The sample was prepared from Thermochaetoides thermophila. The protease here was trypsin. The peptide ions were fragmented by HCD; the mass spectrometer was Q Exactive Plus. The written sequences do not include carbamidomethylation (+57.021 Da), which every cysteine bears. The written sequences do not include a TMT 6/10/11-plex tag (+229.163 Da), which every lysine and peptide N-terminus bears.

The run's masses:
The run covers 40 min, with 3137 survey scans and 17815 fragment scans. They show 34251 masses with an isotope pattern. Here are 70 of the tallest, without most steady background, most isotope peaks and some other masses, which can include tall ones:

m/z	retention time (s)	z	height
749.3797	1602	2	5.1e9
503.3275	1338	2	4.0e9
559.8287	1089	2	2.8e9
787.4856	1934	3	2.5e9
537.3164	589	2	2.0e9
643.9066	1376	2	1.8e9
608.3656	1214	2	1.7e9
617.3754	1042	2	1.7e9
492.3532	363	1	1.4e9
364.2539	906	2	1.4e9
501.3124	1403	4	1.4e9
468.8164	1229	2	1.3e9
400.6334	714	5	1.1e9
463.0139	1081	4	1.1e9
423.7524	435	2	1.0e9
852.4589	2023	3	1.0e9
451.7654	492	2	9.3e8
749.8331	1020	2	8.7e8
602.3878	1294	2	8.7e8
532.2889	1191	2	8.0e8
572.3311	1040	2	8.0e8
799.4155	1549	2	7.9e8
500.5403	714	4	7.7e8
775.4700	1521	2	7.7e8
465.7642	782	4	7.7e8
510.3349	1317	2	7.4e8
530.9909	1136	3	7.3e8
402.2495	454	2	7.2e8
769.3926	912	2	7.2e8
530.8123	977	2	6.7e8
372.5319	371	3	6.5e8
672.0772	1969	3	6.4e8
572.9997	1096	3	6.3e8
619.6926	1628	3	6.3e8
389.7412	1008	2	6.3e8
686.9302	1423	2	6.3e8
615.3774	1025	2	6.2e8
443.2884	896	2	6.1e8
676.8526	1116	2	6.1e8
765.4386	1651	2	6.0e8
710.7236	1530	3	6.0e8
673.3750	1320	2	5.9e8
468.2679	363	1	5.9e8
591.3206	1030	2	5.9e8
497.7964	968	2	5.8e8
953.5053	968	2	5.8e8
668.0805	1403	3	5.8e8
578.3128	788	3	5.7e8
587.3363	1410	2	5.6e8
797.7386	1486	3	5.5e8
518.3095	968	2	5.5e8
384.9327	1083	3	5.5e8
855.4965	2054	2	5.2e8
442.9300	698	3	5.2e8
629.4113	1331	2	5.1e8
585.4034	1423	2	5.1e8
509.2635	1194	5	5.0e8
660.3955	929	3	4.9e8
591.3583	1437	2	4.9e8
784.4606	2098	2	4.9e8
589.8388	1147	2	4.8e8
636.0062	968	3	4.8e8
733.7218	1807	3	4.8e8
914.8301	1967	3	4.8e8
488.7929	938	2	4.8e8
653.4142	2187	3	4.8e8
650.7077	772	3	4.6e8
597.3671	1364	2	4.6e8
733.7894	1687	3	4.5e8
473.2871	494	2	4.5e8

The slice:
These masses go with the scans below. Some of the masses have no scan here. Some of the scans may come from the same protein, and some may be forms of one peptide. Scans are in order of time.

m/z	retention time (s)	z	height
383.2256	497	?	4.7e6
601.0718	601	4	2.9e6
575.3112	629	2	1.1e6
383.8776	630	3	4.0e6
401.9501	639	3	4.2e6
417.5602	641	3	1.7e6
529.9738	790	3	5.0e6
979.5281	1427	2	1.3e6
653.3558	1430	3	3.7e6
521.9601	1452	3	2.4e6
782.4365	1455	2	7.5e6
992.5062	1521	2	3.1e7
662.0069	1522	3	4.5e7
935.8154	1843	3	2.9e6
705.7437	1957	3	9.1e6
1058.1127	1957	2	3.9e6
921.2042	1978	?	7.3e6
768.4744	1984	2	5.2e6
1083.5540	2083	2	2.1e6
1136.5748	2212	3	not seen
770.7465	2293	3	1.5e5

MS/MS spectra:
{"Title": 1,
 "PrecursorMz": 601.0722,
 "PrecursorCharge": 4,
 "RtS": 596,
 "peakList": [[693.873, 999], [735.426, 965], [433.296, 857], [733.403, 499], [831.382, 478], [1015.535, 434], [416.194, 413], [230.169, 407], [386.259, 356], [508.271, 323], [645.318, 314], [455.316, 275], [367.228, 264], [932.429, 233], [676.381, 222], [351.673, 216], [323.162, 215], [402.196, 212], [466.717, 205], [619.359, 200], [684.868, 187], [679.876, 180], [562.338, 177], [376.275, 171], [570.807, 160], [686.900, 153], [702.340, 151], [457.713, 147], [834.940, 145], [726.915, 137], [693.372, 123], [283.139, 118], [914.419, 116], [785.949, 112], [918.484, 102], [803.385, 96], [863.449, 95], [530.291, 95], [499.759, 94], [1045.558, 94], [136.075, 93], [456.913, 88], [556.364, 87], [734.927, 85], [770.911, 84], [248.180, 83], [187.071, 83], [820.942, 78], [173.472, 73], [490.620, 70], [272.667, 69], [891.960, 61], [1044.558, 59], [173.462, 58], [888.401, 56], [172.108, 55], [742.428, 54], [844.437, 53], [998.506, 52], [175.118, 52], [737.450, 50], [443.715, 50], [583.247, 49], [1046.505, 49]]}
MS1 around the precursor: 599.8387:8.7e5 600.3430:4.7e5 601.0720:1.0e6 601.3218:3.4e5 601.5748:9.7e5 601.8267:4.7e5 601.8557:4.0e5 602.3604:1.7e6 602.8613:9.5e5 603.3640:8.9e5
What each peak is:
y1 +K: 376.28
y2 +G: 433.30
y3 +E: 562.34
y4 +G: 619.36
y5 +G: 676.38
y6 +G: 733.40
y8 +GQ: 918.48
y9 +P: 1015.54
y9(2+): 508.27
y10(2+) +K: 686.90
y11(2+) +P: 735.43
y11(3+): 490.62
y12(2+) +T: 785.95
b1 +H: 367.23
b2 +Y: 530.29
b3 +D: 645.32
b3(2+): 323.16
b4 +G: 702.34
b4(2+): 351.67
b5 +E: 831.38
b5(2+): 416.19
b6 +T: 932.43
b6(2+): 466.72
b8(2+) +PK: 693.87
b10(2+) +PG: 770.91
b11(2+) +Q: 834.94
b12(2+) +G: 863.45
b13(2+) +G: 891.96
y3-18(2+): 272.67
y7-17: 844.44
y9-17: 998.51
y9-17(2+): 499.76
y11-17(2+): 726.92
b6-18: 914.42
b6-18(2+): 457.71
b8-18(2+): 684.87
a5: 803.39
internal-GE: 187.07
internal-PGQ: 283.14
internal-PK: 455.32
internal-TPK: 556.36
internal-PKPGQ: 737.45
imm. Y: 136.08
intact tag: 230.17
Shortlist:
#1 HYDGETPKPGQGGGEGK [very high]

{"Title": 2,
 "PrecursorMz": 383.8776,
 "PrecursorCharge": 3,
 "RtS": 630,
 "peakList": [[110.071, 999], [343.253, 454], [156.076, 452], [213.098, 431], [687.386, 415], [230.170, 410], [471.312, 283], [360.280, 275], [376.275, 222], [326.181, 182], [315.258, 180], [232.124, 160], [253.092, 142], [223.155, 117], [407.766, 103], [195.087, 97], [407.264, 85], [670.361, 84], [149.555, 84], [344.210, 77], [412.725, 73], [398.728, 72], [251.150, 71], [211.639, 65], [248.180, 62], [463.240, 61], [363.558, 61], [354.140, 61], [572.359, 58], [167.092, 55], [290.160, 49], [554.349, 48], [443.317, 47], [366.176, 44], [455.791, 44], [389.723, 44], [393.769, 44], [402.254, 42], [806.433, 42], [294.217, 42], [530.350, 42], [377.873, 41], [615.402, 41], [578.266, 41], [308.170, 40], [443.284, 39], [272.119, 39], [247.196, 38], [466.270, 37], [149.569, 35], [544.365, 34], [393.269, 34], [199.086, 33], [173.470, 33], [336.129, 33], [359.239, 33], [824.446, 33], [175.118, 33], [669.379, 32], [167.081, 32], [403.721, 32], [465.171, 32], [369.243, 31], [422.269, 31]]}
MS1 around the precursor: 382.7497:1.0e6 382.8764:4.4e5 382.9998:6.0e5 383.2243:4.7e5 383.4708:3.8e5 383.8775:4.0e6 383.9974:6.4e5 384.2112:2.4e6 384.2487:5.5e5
What each peak is:
y1 +H: 156.08
y2 +G: 213.10
y3 +I: 326.18
y4 +H: 463.24
y4(2+): 232.12
y5 +D: 578.27
b1 +L: 343.25
b2 +Q: 471.31
b3 +T: 572.36
b4 +D: 687.39
b5 +H: 824.45
b5(2+): 412.73
y2-18: 195.09
y3-18: 308.17
b3-18: 554.35
b4-18: 669.38
b4-17: 670.36
b5-18: 806.43
b5-18(2+): 403.72
a1: 315.26
a2: 443.32
a3: 544.37
p-18(3+): 377.87
internal-HI-28: 223.16
internal-HI: 251.15
internal-DH: 253.09
internal-TDH-18: 336.13
internal-TDH: 354.14
internal-DHI: 366.18
imm. H: 110.07
intact tag: 230.17
Shortlist:
#1 LQTDHIGH [very high]

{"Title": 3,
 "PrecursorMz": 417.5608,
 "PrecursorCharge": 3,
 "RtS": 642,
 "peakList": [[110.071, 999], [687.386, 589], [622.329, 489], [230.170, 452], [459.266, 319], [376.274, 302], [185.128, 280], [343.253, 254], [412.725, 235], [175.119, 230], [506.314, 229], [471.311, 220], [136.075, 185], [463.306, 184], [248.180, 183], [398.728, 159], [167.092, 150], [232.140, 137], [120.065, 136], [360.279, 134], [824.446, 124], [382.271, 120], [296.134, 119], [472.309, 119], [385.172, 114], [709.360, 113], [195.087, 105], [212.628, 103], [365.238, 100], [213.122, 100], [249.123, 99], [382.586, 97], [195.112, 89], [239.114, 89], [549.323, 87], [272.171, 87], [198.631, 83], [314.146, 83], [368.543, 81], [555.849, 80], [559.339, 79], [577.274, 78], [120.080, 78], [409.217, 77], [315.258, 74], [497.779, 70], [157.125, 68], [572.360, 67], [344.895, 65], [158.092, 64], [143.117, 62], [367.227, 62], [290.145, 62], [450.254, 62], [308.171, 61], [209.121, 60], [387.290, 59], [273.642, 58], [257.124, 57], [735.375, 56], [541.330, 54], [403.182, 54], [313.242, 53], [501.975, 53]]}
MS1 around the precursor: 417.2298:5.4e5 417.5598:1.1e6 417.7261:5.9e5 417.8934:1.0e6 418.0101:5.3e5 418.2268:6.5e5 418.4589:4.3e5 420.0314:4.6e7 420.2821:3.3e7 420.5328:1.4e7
Against scan 2, the neutral mass is about 101.05 Da heavier. The peaks in common include that scan's b1, b2, b3, b4, b5 and b5(2+). Shifted by that mass: scan 2's y1 to 257.12 (y2 here), y2 to 314.15 (y3 here).
What each peak is:
y1 +T: 120.07
y2 +H: 257.12
y3 +G: 314.15
b1 +L: 343.25
b2 +Q: 471.31
b3 +T: 572.36
b4 +D: 687.39
b5 +H: 824.45
b5(2+): 412.73
b7(2+) +IG: 497.78
y2-18: 239.11
y3-18: 296.13
y4-18: 409.22
y5-18(2+): 273.64
a1: 315.26
internal-HIG: 308.17
imm. H: 110.07
intact tag: 230.17
Shortlist:
#1 LQTDHIGHT [very high]

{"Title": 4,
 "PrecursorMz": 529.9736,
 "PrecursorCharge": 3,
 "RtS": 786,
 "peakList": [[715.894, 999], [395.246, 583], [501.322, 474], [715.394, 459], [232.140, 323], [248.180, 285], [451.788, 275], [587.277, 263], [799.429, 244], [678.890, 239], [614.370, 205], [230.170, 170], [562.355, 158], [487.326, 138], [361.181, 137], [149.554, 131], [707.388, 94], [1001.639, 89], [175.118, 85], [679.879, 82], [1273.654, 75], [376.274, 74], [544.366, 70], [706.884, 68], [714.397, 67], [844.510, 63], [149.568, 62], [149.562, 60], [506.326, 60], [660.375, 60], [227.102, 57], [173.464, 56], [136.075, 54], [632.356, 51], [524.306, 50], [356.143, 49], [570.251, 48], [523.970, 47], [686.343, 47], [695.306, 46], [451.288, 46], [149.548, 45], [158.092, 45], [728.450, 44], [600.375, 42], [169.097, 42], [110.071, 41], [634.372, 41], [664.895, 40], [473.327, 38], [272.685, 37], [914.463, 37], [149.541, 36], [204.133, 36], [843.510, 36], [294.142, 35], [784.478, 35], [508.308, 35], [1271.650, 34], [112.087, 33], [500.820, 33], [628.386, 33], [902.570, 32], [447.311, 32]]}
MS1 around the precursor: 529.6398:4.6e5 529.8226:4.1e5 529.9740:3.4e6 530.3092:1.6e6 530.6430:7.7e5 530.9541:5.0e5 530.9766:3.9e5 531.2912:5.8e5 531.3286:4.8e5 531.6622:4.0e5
What each peak is:
y1 +R: 175.12
y2 +G: 232.14
y3 +E: 361.18
y5 +PE: 587.28
y5(2+): 294.14
y6 +V: 686.34
y7 +L: 799.43
y8 +D: 914.46
b3(2+) +SKD: 395.25
b4 +L: 902.57
b4(2+): 451.79
b5 +V: 1001.64
b5(2+): 501.32
b7(2+) +PE: 614.37
b8(2+) +E: 678.89
y1-17: 158.09
y5-17: 570.25
p-18(3+): 523.97
internal-PE: 227.10
internal-PEE: 356.14
imm. R-17: 112.09
intact tag: 230.17
p-18(3+) M+1: 524.31
Shortlist:
#1 SKDLVPEEGR [very high]

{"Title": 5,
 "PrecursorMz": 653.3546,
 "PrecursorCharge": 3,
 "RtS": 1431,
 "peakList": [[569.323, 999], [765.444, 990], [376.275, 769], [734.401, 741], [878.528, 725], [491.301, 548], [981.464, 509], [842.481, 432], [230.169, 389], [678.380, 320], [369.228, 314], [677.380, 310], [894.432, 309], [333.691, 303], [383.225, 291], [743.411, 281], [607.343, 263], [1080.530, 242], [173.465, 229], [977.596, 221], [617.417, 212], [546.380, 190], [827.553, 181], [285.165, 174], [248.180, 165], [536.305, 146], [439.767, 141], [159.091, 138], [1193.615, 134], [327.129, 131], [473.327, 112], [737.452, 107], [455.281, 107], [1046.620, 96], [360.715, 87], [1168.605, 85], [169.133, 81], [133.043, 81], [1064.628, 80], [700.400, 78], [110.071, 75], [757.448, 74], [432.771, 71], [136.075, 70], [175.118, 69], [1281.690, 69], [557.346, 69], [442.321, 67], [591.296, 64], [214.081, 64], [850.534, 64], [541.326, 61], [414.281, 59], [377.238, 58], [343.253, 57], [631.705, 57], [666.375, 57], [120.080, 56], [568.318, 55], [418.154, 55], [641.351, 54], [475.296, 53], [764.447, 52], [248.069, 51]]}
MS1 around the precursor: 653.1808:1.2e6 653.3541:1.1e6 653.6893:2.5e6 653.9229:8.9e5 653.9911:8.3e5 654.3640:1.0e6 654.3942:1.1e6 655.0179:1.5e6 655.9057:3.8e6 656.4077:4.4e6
What each peak is:
y1 +K: 376.28
y2 +D: 491.30
y3 +W: 677.38
y4 +G: 734.40
y5 +C: 894.43
y6 +S: 981.46
y7 +V: 1080.53
y8 +I: 1193.62
b2 +PQ: 455.28
b3 +N: 569.32
b4 +P: 666.38
b5 +V: 765.44
b6 +I: 878.53
b7 +V: 977.60
b8 +S: 1064.63
b10 +CG: 1281.69
b8-18: 1046.62
a3: 541.33
a5: 737.45
a6: 850.53
internal-SC: 248.07
imm. C(cam): 133.04
imm. W: 159.09
intact tag: 230.17
Shortlist:
#1 PQNPVIVSCGWDK [very high]

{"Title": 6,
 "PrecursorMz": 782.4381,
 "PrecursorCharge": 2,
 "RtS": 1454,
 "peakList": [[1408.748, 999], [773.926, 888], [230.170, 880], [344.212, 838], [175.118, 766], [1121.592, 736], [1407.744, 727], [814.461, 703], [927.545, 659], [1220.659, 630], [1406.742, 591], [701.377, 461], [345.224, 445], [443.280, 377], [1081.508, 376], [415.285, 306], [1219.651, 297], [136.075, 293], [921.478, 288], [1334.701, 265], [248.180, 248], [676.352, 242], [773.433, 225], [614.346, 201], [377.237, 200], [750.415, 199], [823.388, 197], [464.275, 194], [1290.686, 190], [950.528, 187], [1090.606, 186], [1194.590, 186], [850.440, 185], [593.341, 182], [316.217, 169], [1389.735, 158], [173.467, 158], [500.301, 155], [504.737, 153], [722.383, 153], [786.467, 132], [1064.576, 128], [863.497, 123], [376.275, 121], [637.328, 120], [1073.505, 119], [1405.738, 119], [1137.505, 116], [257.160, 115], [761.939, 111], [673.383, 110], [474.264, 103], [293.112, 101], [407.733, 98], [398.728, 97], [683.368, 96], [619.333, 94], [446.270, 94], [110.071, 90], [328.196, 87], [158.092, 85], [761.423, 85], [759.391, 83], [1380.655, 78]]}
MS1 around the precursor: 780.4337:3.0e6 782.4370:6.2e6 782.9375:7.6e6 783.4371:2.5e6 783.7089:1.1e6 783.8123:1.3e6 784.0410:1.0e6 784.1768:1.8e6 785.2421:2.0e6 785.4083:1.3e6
What each peak is:
y1 +R: 175.12
y3 +AV: 345.22
y4 +E: 474.26
y5 +Y: 637.33
y6 +L: 750.42
y7 +I: 863.50
y8 +S: 950.53
y9 +N: 1064.58
y10 +G: 1121.59
y11 +V: 1220.66
b1 +N: 344.21
b2 +V: 443.28
b3 +G: 500.30
b4 +N: 614.35
b5 +S: 701.38
b6 +I: 814.46
b7 +L: 927.55
b8 +Y: 1090.61
b9 +E: 1219.65
b10 +A: 1290.69
y1-17: 158.09
y2-17: 257.16
y3-17: 328.20
b5-18: 683.37
a1: 316.22
a2: 415.29
a5: 673.38
a6: 786.47
p-18(2+): 773.43
p-17(2+): 773.93
internal-YE: 293.11
imm. Y: 136.08
intact tag: 230.17
Shortlist:
#1 NVGNSILYEAVR [very high]

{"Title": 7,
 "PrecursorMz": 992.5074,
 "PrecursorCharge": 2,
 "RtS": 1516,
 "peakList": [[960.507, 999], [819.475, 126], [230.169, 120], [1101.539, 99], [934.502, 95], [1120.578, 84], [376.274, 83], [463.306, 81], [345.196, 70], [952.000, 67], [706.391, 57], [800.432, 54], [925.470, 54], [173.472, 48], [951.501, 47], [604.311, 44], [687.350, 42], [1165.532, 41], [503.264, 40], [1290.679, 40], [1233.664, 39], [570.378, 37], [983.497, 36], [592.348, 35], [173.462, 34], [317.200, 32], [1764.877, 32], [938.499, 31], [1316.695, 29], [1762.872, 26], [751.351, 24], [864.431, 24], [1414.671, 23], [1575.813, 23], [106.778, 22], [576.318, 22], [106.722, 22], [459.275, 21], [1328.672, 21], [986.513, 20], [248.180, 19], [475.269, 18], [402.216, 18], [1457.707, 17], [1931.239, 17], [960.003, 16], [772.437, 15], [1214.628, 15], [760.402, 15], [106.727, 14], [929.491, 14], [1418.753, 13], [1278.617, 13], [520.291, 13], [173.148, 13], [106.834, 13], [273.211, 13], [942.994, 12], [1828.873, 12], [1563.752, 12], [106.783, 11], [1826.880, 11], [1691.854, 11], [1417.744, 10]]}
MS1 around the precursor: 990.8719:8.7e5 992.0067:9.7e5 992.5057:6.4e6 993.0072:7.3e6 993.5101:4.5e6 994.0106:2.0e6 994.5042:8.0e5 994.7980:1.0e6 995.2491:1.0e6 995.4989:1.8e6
What each peak is:
y1 +K: 376.27
y2 +S: 463.31
y3 +E: 592.35
y4 +N: 706.39
y5 +L: 819.48
y6 +D: 934.50
y7 +W: 1120.58
y8 +L: 1233.66
b1 +D: 345.20
b2 +G: 402.22
b3 +T: 503.26
b4 +T: 604.31
b5 +M[Oxidation]: 751.35
b6 +L: 864.43
b8 +WD: 1165.53
b9 +L: 1278.62
y9-64: 1316.70
y10-64: 1417.74
y12-64: 1575.81
b5-64: 687.35
b6-64: 800.43
b7-64: 986.51
b8-64: 1101.54
b9-64: 1214.63
b11-64: 1457.71
a1: 317.20
a3: 475.27
a4: 576.32
p-64(2+): 960.51
p-18(2+): 983.50
intact tag: 230.17
y10-64 M+1: 1418.75
Shortlist:
#1 DGTTM[Oxidation]LWDLNESK [very high]

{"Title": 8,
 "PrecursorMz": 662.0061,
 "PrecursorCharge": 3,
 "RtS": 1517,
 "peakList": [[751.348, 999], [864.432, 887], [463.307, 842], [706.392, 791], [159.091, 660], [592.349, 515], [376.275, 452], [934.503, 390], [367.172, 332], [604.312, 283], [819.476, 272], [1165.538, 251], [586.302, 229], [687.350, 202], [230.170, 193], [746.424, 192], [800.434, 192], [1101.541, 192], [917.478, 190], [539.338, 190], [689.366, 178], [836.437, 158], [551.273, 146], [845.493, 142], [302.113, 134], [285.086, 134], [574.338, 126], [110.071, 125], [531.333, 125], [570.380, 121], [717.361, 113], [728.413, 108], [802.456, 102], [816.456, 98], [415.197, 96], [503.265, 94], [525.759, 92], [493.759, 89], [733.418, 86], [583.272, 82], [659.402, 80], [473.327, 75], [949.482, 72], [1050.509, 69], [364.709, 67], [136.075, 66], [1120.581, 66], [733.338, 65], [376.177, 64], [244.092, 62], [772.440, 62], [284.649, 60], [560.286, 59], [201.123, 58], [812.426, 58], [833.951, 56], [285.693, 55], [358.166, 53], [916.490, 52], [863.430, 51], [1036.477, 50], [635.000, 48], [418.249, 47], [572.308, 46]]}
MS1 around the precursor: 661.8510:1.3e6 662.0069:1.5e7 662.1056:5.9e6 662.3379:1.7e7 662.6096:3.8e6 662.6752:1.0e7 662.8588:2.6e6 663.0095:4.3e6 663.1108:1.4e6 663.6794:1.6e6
The same neutral mass as scan 7, at another charge and at about the same time. Shared peaks include scan 7's b8, y1, y2, y3, y4, y5, y6 and y7.
What each peak is:
y1 +K: 376.28
y2 +S: 463.31
y3 +E: 592.35
y4 +N: 706.39
y5 +L: 819.48
y6 +D: 934.50
y7 +W: 1120.58
b3 +DGT: 503.27
b4 +T: 604.31
b5 +M[Oxidation]: 751.35
b6 +L: 864.43
b7 +W: 1050.51
b8 +D: 1165.54
y3-18: 574.34
y4-17: 689.37
y5-17: 802.46
y6-18: 916.49
y6-17: 917.48
b4-18: 586.30
b5-64: 687.35
b5-18: 733.34
b6-64: 800.43
b8-64: 1101.54
a6: 836.44
internal-NE: 244.09
internal-WD: 302.11
internal-LWD: 415.20
imm. W: 159.09
intact tag: 230.17
Shortlist:
#1 DGTTM[Oxidation]LWDLNESK [very high]

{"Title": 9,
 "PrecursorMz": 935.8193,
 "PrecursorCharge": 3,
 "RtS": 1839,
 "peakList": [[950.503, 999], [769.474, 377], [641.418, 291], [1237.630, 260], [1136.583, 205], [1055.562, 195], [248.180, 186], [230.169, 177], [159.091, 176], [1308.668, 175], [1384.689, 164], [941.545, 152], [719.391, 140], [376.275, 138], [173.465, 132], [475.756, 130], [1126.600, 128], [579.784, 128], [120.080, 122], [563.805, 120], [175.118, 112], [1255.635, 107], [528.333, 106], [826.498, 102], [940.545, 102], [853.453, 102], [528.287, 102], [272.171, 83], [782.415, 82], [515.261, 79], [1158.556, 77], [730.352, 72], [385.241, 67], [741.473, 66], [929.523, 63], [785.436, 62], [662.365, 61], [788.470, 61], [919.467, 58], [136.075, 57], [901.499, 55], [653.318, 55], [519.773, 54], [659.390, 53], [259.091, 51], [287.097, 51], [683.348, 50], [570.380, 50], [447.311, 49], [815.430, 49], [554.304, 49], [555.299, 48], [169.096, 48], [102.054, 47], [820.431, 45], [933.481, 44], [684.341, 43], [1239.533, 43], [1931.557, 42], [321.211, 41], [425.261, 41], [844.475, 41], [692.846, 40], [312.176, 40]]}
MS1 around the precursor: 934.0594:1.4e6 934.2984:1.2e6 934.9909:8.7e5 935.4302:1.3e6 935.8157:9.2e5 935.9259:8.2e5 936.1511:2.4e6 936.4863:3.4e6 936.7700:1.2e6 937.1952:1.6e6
What each peak is:
y1 +R: 175.12
y2 +H: 312.18
y3 +L: 425.26
y4 +E: 554.30
y5 +E: 683.35
y6 +V: 782.42
y7 +A: 853.45
y8 +P: 950.50
y8(2+): 475.76
y9 +W: 1136.58
y10 +T: 1237.63
y11 +A: 1308.67
b3 +LNA: 528.33
b4 +L: 641.42
b5 +Q: 769.47
b6 +G: 826.50
b7 +N: 940.55
b8 +D: 1055.56
b9 +A: 1126.60
b10 +E: 1255.64
b11 +E: 1384.69
y8-17: 933.48
internal-PA: 169.10
internal-EE: 259.09
internal-GND: 287.10
imm. E: 102.05
imm. W: 159.09
intact tag: 230.17
Shortlist:
#1 LNALQGNDAEELATWPAVEELHR [very high]

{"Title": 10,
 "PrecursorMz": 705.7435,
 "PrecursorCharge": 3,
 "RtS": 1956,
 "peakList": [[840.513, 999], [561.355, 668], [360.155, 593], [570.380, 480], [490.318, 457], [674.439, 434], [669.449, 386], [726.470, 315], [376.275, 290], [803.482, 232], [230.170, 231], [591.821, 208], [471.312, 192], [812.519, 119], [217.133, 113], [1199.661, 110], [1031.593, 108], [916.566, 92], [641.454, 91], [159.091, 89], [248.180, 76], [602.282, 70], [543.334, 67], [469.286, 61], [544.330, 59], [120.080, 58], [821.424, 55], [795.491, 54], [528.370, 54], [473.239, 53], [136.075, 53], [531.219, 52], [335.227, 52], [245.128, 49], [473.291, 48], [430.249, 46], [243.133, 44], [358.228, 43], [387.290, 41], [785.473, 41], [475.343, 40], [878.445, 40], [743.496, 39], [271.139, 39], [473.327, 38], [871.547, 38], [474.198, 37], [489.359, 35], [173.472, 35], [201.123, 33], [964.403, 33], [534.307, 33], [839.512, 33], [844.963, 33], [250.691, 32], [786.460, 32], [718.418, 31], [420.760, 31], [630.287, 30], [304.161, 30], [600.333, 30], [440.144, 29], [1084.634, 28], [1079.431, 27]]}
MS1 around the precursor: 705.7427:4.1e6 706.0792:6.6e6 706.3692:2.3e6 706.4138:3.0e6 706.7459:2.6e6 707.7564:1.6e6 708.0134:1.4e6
What each peak is:
y1 +K: 376.28
y2 +N: 490.32
y3 +A: 561.36
y4 +L: 674.44
y5 +E: 803.48
y6 +L: 916.57
y7 +D: 1031.59
b2 +GA: 358.23
b3 +I: 471.31
b4 +V: 570.38
b5 +V: 669.45
b6 +G: 726.47
b7 +N: 840.51
b9 +PF: 1084.63
b10 +D: 1199.66
y2-17: 473.29
y3-17: 544.33
y5-18: 785.47
y5-17: 786.46
a5: 641.45
a7: 812.52
internal-PF-28: 217.13
internal-LE: 243.13
internal-PF: 245.13
internal-VGN: 271.14
internal-PFD: 360.16
internal-PFDL: 473.24
internal-NPFD: 474.20
internal-PFDLE: 602.28
imm. F: 120.08
intact tag: 230.17
Shortlist:
#1 GAIVVGNPFDLELANK [very high]

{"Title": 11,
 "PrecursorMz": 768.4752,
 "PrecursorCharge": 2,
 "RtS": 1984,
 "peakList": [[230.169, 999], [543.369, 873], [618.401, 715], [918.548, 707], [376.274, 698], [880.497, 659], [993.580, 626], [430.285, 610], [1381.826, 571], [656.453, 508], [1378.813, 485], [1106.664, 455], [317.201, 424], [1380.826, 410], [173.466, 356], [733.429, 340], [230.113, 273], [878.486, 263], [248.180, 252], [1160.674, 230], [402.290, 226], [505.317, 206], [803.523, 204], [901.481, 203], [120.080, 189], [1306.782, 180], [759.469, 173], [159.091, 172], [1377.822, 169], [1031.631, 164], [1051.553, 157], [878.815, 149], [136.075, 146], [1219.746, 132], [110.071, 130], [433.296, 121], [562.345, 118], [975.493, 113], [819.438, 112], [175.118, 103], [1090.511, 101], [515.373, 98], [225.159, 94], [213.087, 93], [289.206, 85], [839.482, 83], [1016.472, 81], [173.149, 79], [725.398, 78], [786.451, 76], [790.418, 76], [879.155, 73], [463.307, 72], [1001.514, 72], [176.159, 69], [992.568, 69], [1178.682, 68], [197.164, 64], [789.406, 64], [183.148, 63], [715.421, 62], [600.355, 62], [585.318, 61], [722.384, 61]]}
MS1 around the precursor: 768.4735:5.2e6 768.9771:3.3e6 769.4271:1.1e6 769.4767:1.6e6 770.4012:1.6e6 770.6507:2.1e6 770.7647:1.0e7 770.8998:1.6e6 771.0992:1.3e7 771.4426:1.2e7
What each peak is:
y1 +K: 376.27
y2 +E: 505.32
y3 +L: 618.40
y4 +D: 733.43
y5 +F: 880.50
y6 +I: 993.58
y7 +I: 1106.66
y8 +I: 1219.75
b1 +S: 317.20
b2 +I: 430.29
b3 +I: 543.37
b4 +I: 656.45
b5 +F: 803.52
b6 +D: 918.55
b7 +L: 1031.63
b8 +E: 1160.67
y4-18: 715.42
a1: 289.21
a2: 402.29
a3: 515.37
p-18(2+): 759.47
imm. F: 120.08
intact tag: 230.17
Shortlist:
#1 SIIIFDLEK [very high]

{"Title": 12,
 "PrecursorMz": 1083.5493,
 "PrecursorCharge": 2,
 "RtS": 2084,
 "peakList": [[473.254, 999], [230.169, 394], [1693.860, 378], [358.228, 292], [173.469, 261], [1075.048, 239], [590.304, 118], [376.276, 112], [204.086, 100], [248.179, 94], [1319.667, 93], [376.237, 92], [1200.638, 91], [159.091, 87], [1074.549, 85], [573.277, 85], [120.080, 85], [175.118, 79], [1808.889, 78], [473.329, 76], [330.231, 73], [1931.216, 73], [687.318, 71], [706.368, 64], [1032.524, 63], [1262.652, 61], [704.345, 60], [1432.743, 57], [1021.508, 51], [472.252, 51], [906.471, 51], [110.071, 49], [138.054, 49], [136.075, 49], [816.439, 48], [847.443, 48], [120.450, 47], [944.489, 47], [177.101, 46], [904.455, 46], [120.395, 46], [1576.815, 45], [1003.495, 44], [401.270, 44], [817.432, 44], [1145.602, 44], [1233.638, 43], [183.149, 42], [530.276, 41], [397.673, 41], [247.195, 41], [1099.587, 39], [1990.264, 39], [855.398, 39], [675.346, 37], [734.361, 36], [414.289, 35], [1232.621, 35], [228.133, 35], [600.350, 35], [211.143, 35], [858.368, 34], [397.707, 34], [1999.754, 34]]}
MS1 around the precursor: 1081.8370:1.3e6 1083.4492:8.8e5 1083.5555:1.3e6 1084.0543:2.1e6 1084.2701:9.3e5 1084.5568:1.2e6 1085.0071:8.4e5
What each peak is: none
Shortlist: unidentified

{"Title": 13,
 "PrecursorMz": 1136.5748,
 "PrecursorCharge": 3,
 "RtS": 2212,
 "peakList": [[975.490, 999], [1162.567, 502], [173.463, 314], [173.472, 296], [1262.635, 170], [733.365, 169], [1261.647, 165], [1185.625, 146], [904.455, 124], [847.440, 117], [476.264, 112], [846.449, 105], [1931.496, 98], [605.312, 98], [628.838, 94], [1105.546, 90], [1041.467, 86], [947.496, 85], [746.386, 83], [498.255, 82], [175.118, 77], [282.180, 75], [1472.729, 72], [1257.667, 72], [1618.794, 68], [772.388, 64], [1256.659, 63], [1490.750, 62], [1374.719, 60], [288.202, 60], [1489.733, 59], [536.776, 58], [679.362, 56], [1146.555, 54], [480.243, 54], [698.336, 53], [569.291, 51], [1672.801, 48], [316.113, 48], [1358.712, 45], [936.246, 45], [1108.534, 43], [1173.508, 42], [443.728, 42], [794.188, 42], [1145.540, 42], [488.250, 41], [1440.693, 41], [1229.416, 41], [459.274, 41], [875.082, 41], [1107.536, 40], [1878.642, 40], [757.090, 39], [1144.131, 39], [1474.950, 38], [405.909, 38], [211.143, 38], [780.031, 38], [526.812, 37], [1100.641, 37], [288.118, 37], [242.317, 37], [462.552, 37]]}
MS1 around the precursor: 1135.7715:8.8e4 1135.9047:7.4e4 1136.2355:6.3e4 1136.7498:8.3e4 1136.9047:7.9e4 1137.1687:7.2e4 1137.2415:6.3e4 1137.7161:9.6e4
What each peak is:
y1 +R: 175.12
y2 +L: 288.20
y4 +GM: 476.26
y5 +E: 605.31
y6 +Q: 733.37
y7 +I: 846.45
b2 +TQ: 459.27
b5 +SAE: 746.39
b6 +T: 847.44
b7 +G: 904.46
b8 +A: 975.49
b10 +PL: 1185.63
b11 +A: 1256.66
b13 +TD: 1472.73
b15 +AE: 1672.80
a8: 947.50
internal-APL: 282.18
internal-SAE: 288.12
internal-DAE: 316.11
internal-PLATD: 498.26
internal-PLATDA: 569.29
b11 M+1: 1257.67
Shortlist:
#1 TQSAETGAPLATDAEVEDLVGQM[Oxidation]IQEGMLR selected as M+2 [high]

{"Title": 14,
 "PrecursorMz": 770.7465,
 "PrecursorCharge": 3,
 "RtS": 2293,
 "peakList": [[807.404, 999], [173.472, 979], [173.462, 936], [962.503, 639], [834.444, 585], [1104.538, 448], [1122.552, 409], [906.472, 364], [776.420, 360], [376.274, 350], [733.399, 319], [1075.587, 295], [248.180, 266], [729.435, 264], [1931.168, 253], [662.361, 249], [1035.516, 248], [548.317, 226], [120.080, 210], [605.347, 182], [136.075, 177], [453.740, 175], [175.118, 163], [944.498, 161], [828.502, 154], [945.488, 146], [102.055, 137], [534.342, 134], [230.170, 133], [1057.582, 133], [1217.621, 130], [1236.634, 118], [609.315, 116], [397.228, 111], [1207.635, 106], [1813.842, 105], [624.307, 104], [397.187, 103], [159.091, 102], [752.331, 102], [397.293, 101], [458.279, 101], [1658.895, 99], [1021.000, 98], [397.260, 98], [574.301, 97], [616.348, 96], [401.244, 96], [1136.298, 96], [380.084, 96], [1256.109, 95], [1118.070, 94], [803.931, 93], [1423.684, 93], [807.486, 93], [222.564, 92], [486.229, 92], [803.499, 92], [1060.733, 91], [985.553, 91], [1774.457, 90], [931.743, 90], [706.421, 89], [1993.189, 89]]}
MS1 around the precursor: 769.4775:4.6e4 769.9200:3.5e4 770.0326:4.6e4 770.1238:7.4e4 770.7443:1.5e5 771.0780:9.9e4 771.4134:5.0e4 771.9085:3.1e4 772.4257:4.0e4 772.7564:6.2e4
What each peak is:
y1 +R: 175.12
y4 +PYI: 548.32
y5 +N: 662.36
y6 +A: 733.40
y7 +T: 834.44
y8 +Q: 962.50
y9 +I: 1075.59
b2 +DL: 458.28
b3 +F: 605.35
b5 +SD: 807.40
b6 +V: 906.47
b7 +E: 1035.52
b8 +S: 1122.55
y8-18: 944.50
y9-18: 1057.58
b8-18: 1104.54
b9-18: 1217.62
imm. E: 102.06
imm. F: 120.08
imm. Y: 136.08
intact tag: 230.17
Shortlist:
#1 DLFSDVESLIQTANPYIR [high]

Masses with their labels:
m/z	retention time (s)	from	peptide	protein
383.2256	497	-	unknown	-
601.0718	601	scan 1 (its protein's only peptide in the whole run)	HYDGETPKPGQGGGEGK	Serine/threonine-protein kinase BUR1 (G0S7H0) (rests on one peptide)
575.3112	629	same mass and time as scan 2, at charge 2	LQTDHIGH	Putative guanine nucleotide-binding protein (G0S9U0)
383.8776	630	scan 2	LQTDHIGH	Putative guanine nucleotide-binding protein (G0S9U0)
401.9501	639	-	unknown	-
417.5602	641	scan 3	LQTDHIGHT	Putative guanine nucleotide-binding protein (G0S9U0)
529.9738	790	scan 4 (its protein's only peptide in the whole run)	SKDLVPEEGR	NADP-dependent oxidoreductase domain-containing protein (G0SAF3) (rests on one peptide)
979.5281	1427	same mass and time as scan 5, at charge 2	PQNPVIVSCGWDK	Putative guanine nucleotide-binding protein (G0S9U0)
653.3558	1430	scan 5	PQNPVIVSCGWDK	Putative guanine nucleotide-binding protein (G0S9U0)
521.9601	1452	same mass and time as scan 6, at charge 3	NVGNSILYEAVR	AP-1 complex subunit gamma (G0SGW9)
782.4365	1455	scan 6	NVGNSILYEAVR	AP-1 complex subunit gamma (G0SGW9)
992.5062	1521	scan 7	DGTTM[Oxidation]LWDLNESK	Putative guanine nucleotide-binding protein (G0S9U0)
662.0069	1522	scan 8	DGTTM[Oxidation]LWDLNESK	Putative guanine nucleotide-binding protein (G0S9U0)
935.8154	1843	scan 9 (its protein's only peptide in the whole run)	LNALQGNDAEELATWPAVEELHR	GCS light chain (G0SD97) (rests on one peptide)
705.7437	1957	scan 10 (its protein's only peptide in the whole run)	GAIVVGNPFDLELANK	alcohol O-acetyltransferase (G0SGI9) (rests on one peptide)
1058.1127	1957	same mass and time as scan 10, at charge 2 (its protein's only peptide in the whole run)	GAIVVGNPFDLELANK	alcohol O-acetyltransferase (G0SGI9) (rests on one peptide)
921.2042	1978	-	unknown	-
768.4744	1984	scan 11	SIIIFDLEK	Putative guanine nucleotide-binding protein (G0S9U0)
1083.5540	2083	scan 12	unknown	-
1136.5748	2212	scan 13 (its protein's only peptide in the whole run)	TQSAETGAPLATDAEVEDLVGQM[Oxidation]IQEGMLR selected as M+2	COP9 signalosome complex subunit 3 N-terminal helical repeats domain-containing protein (G0SDH0) (rests on one peptide)
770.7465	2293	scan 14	DLFSDVESLIQTANPYIR	AP-1 complex subunit gamma (G0SGW9)

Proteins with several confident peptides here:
- Scans 2, 3, 5, 7, 8 and 11: 5 peptides of Putative guanine nucleotide-binding protein (CTHT_0047160, G0S9U0, Chaetomium thermophilum). These scans cover residues 160-172, 184-192, 213-225 and 255-263 of its 316 residues.
- Scans 6 and 14: 2 peptides of AP-1 complex subunit gamma (CTHT_0067850, G0SGW9, Chaetomium thermophilum). These scans cover residues 136-153 and 288-299 of its 854 residues.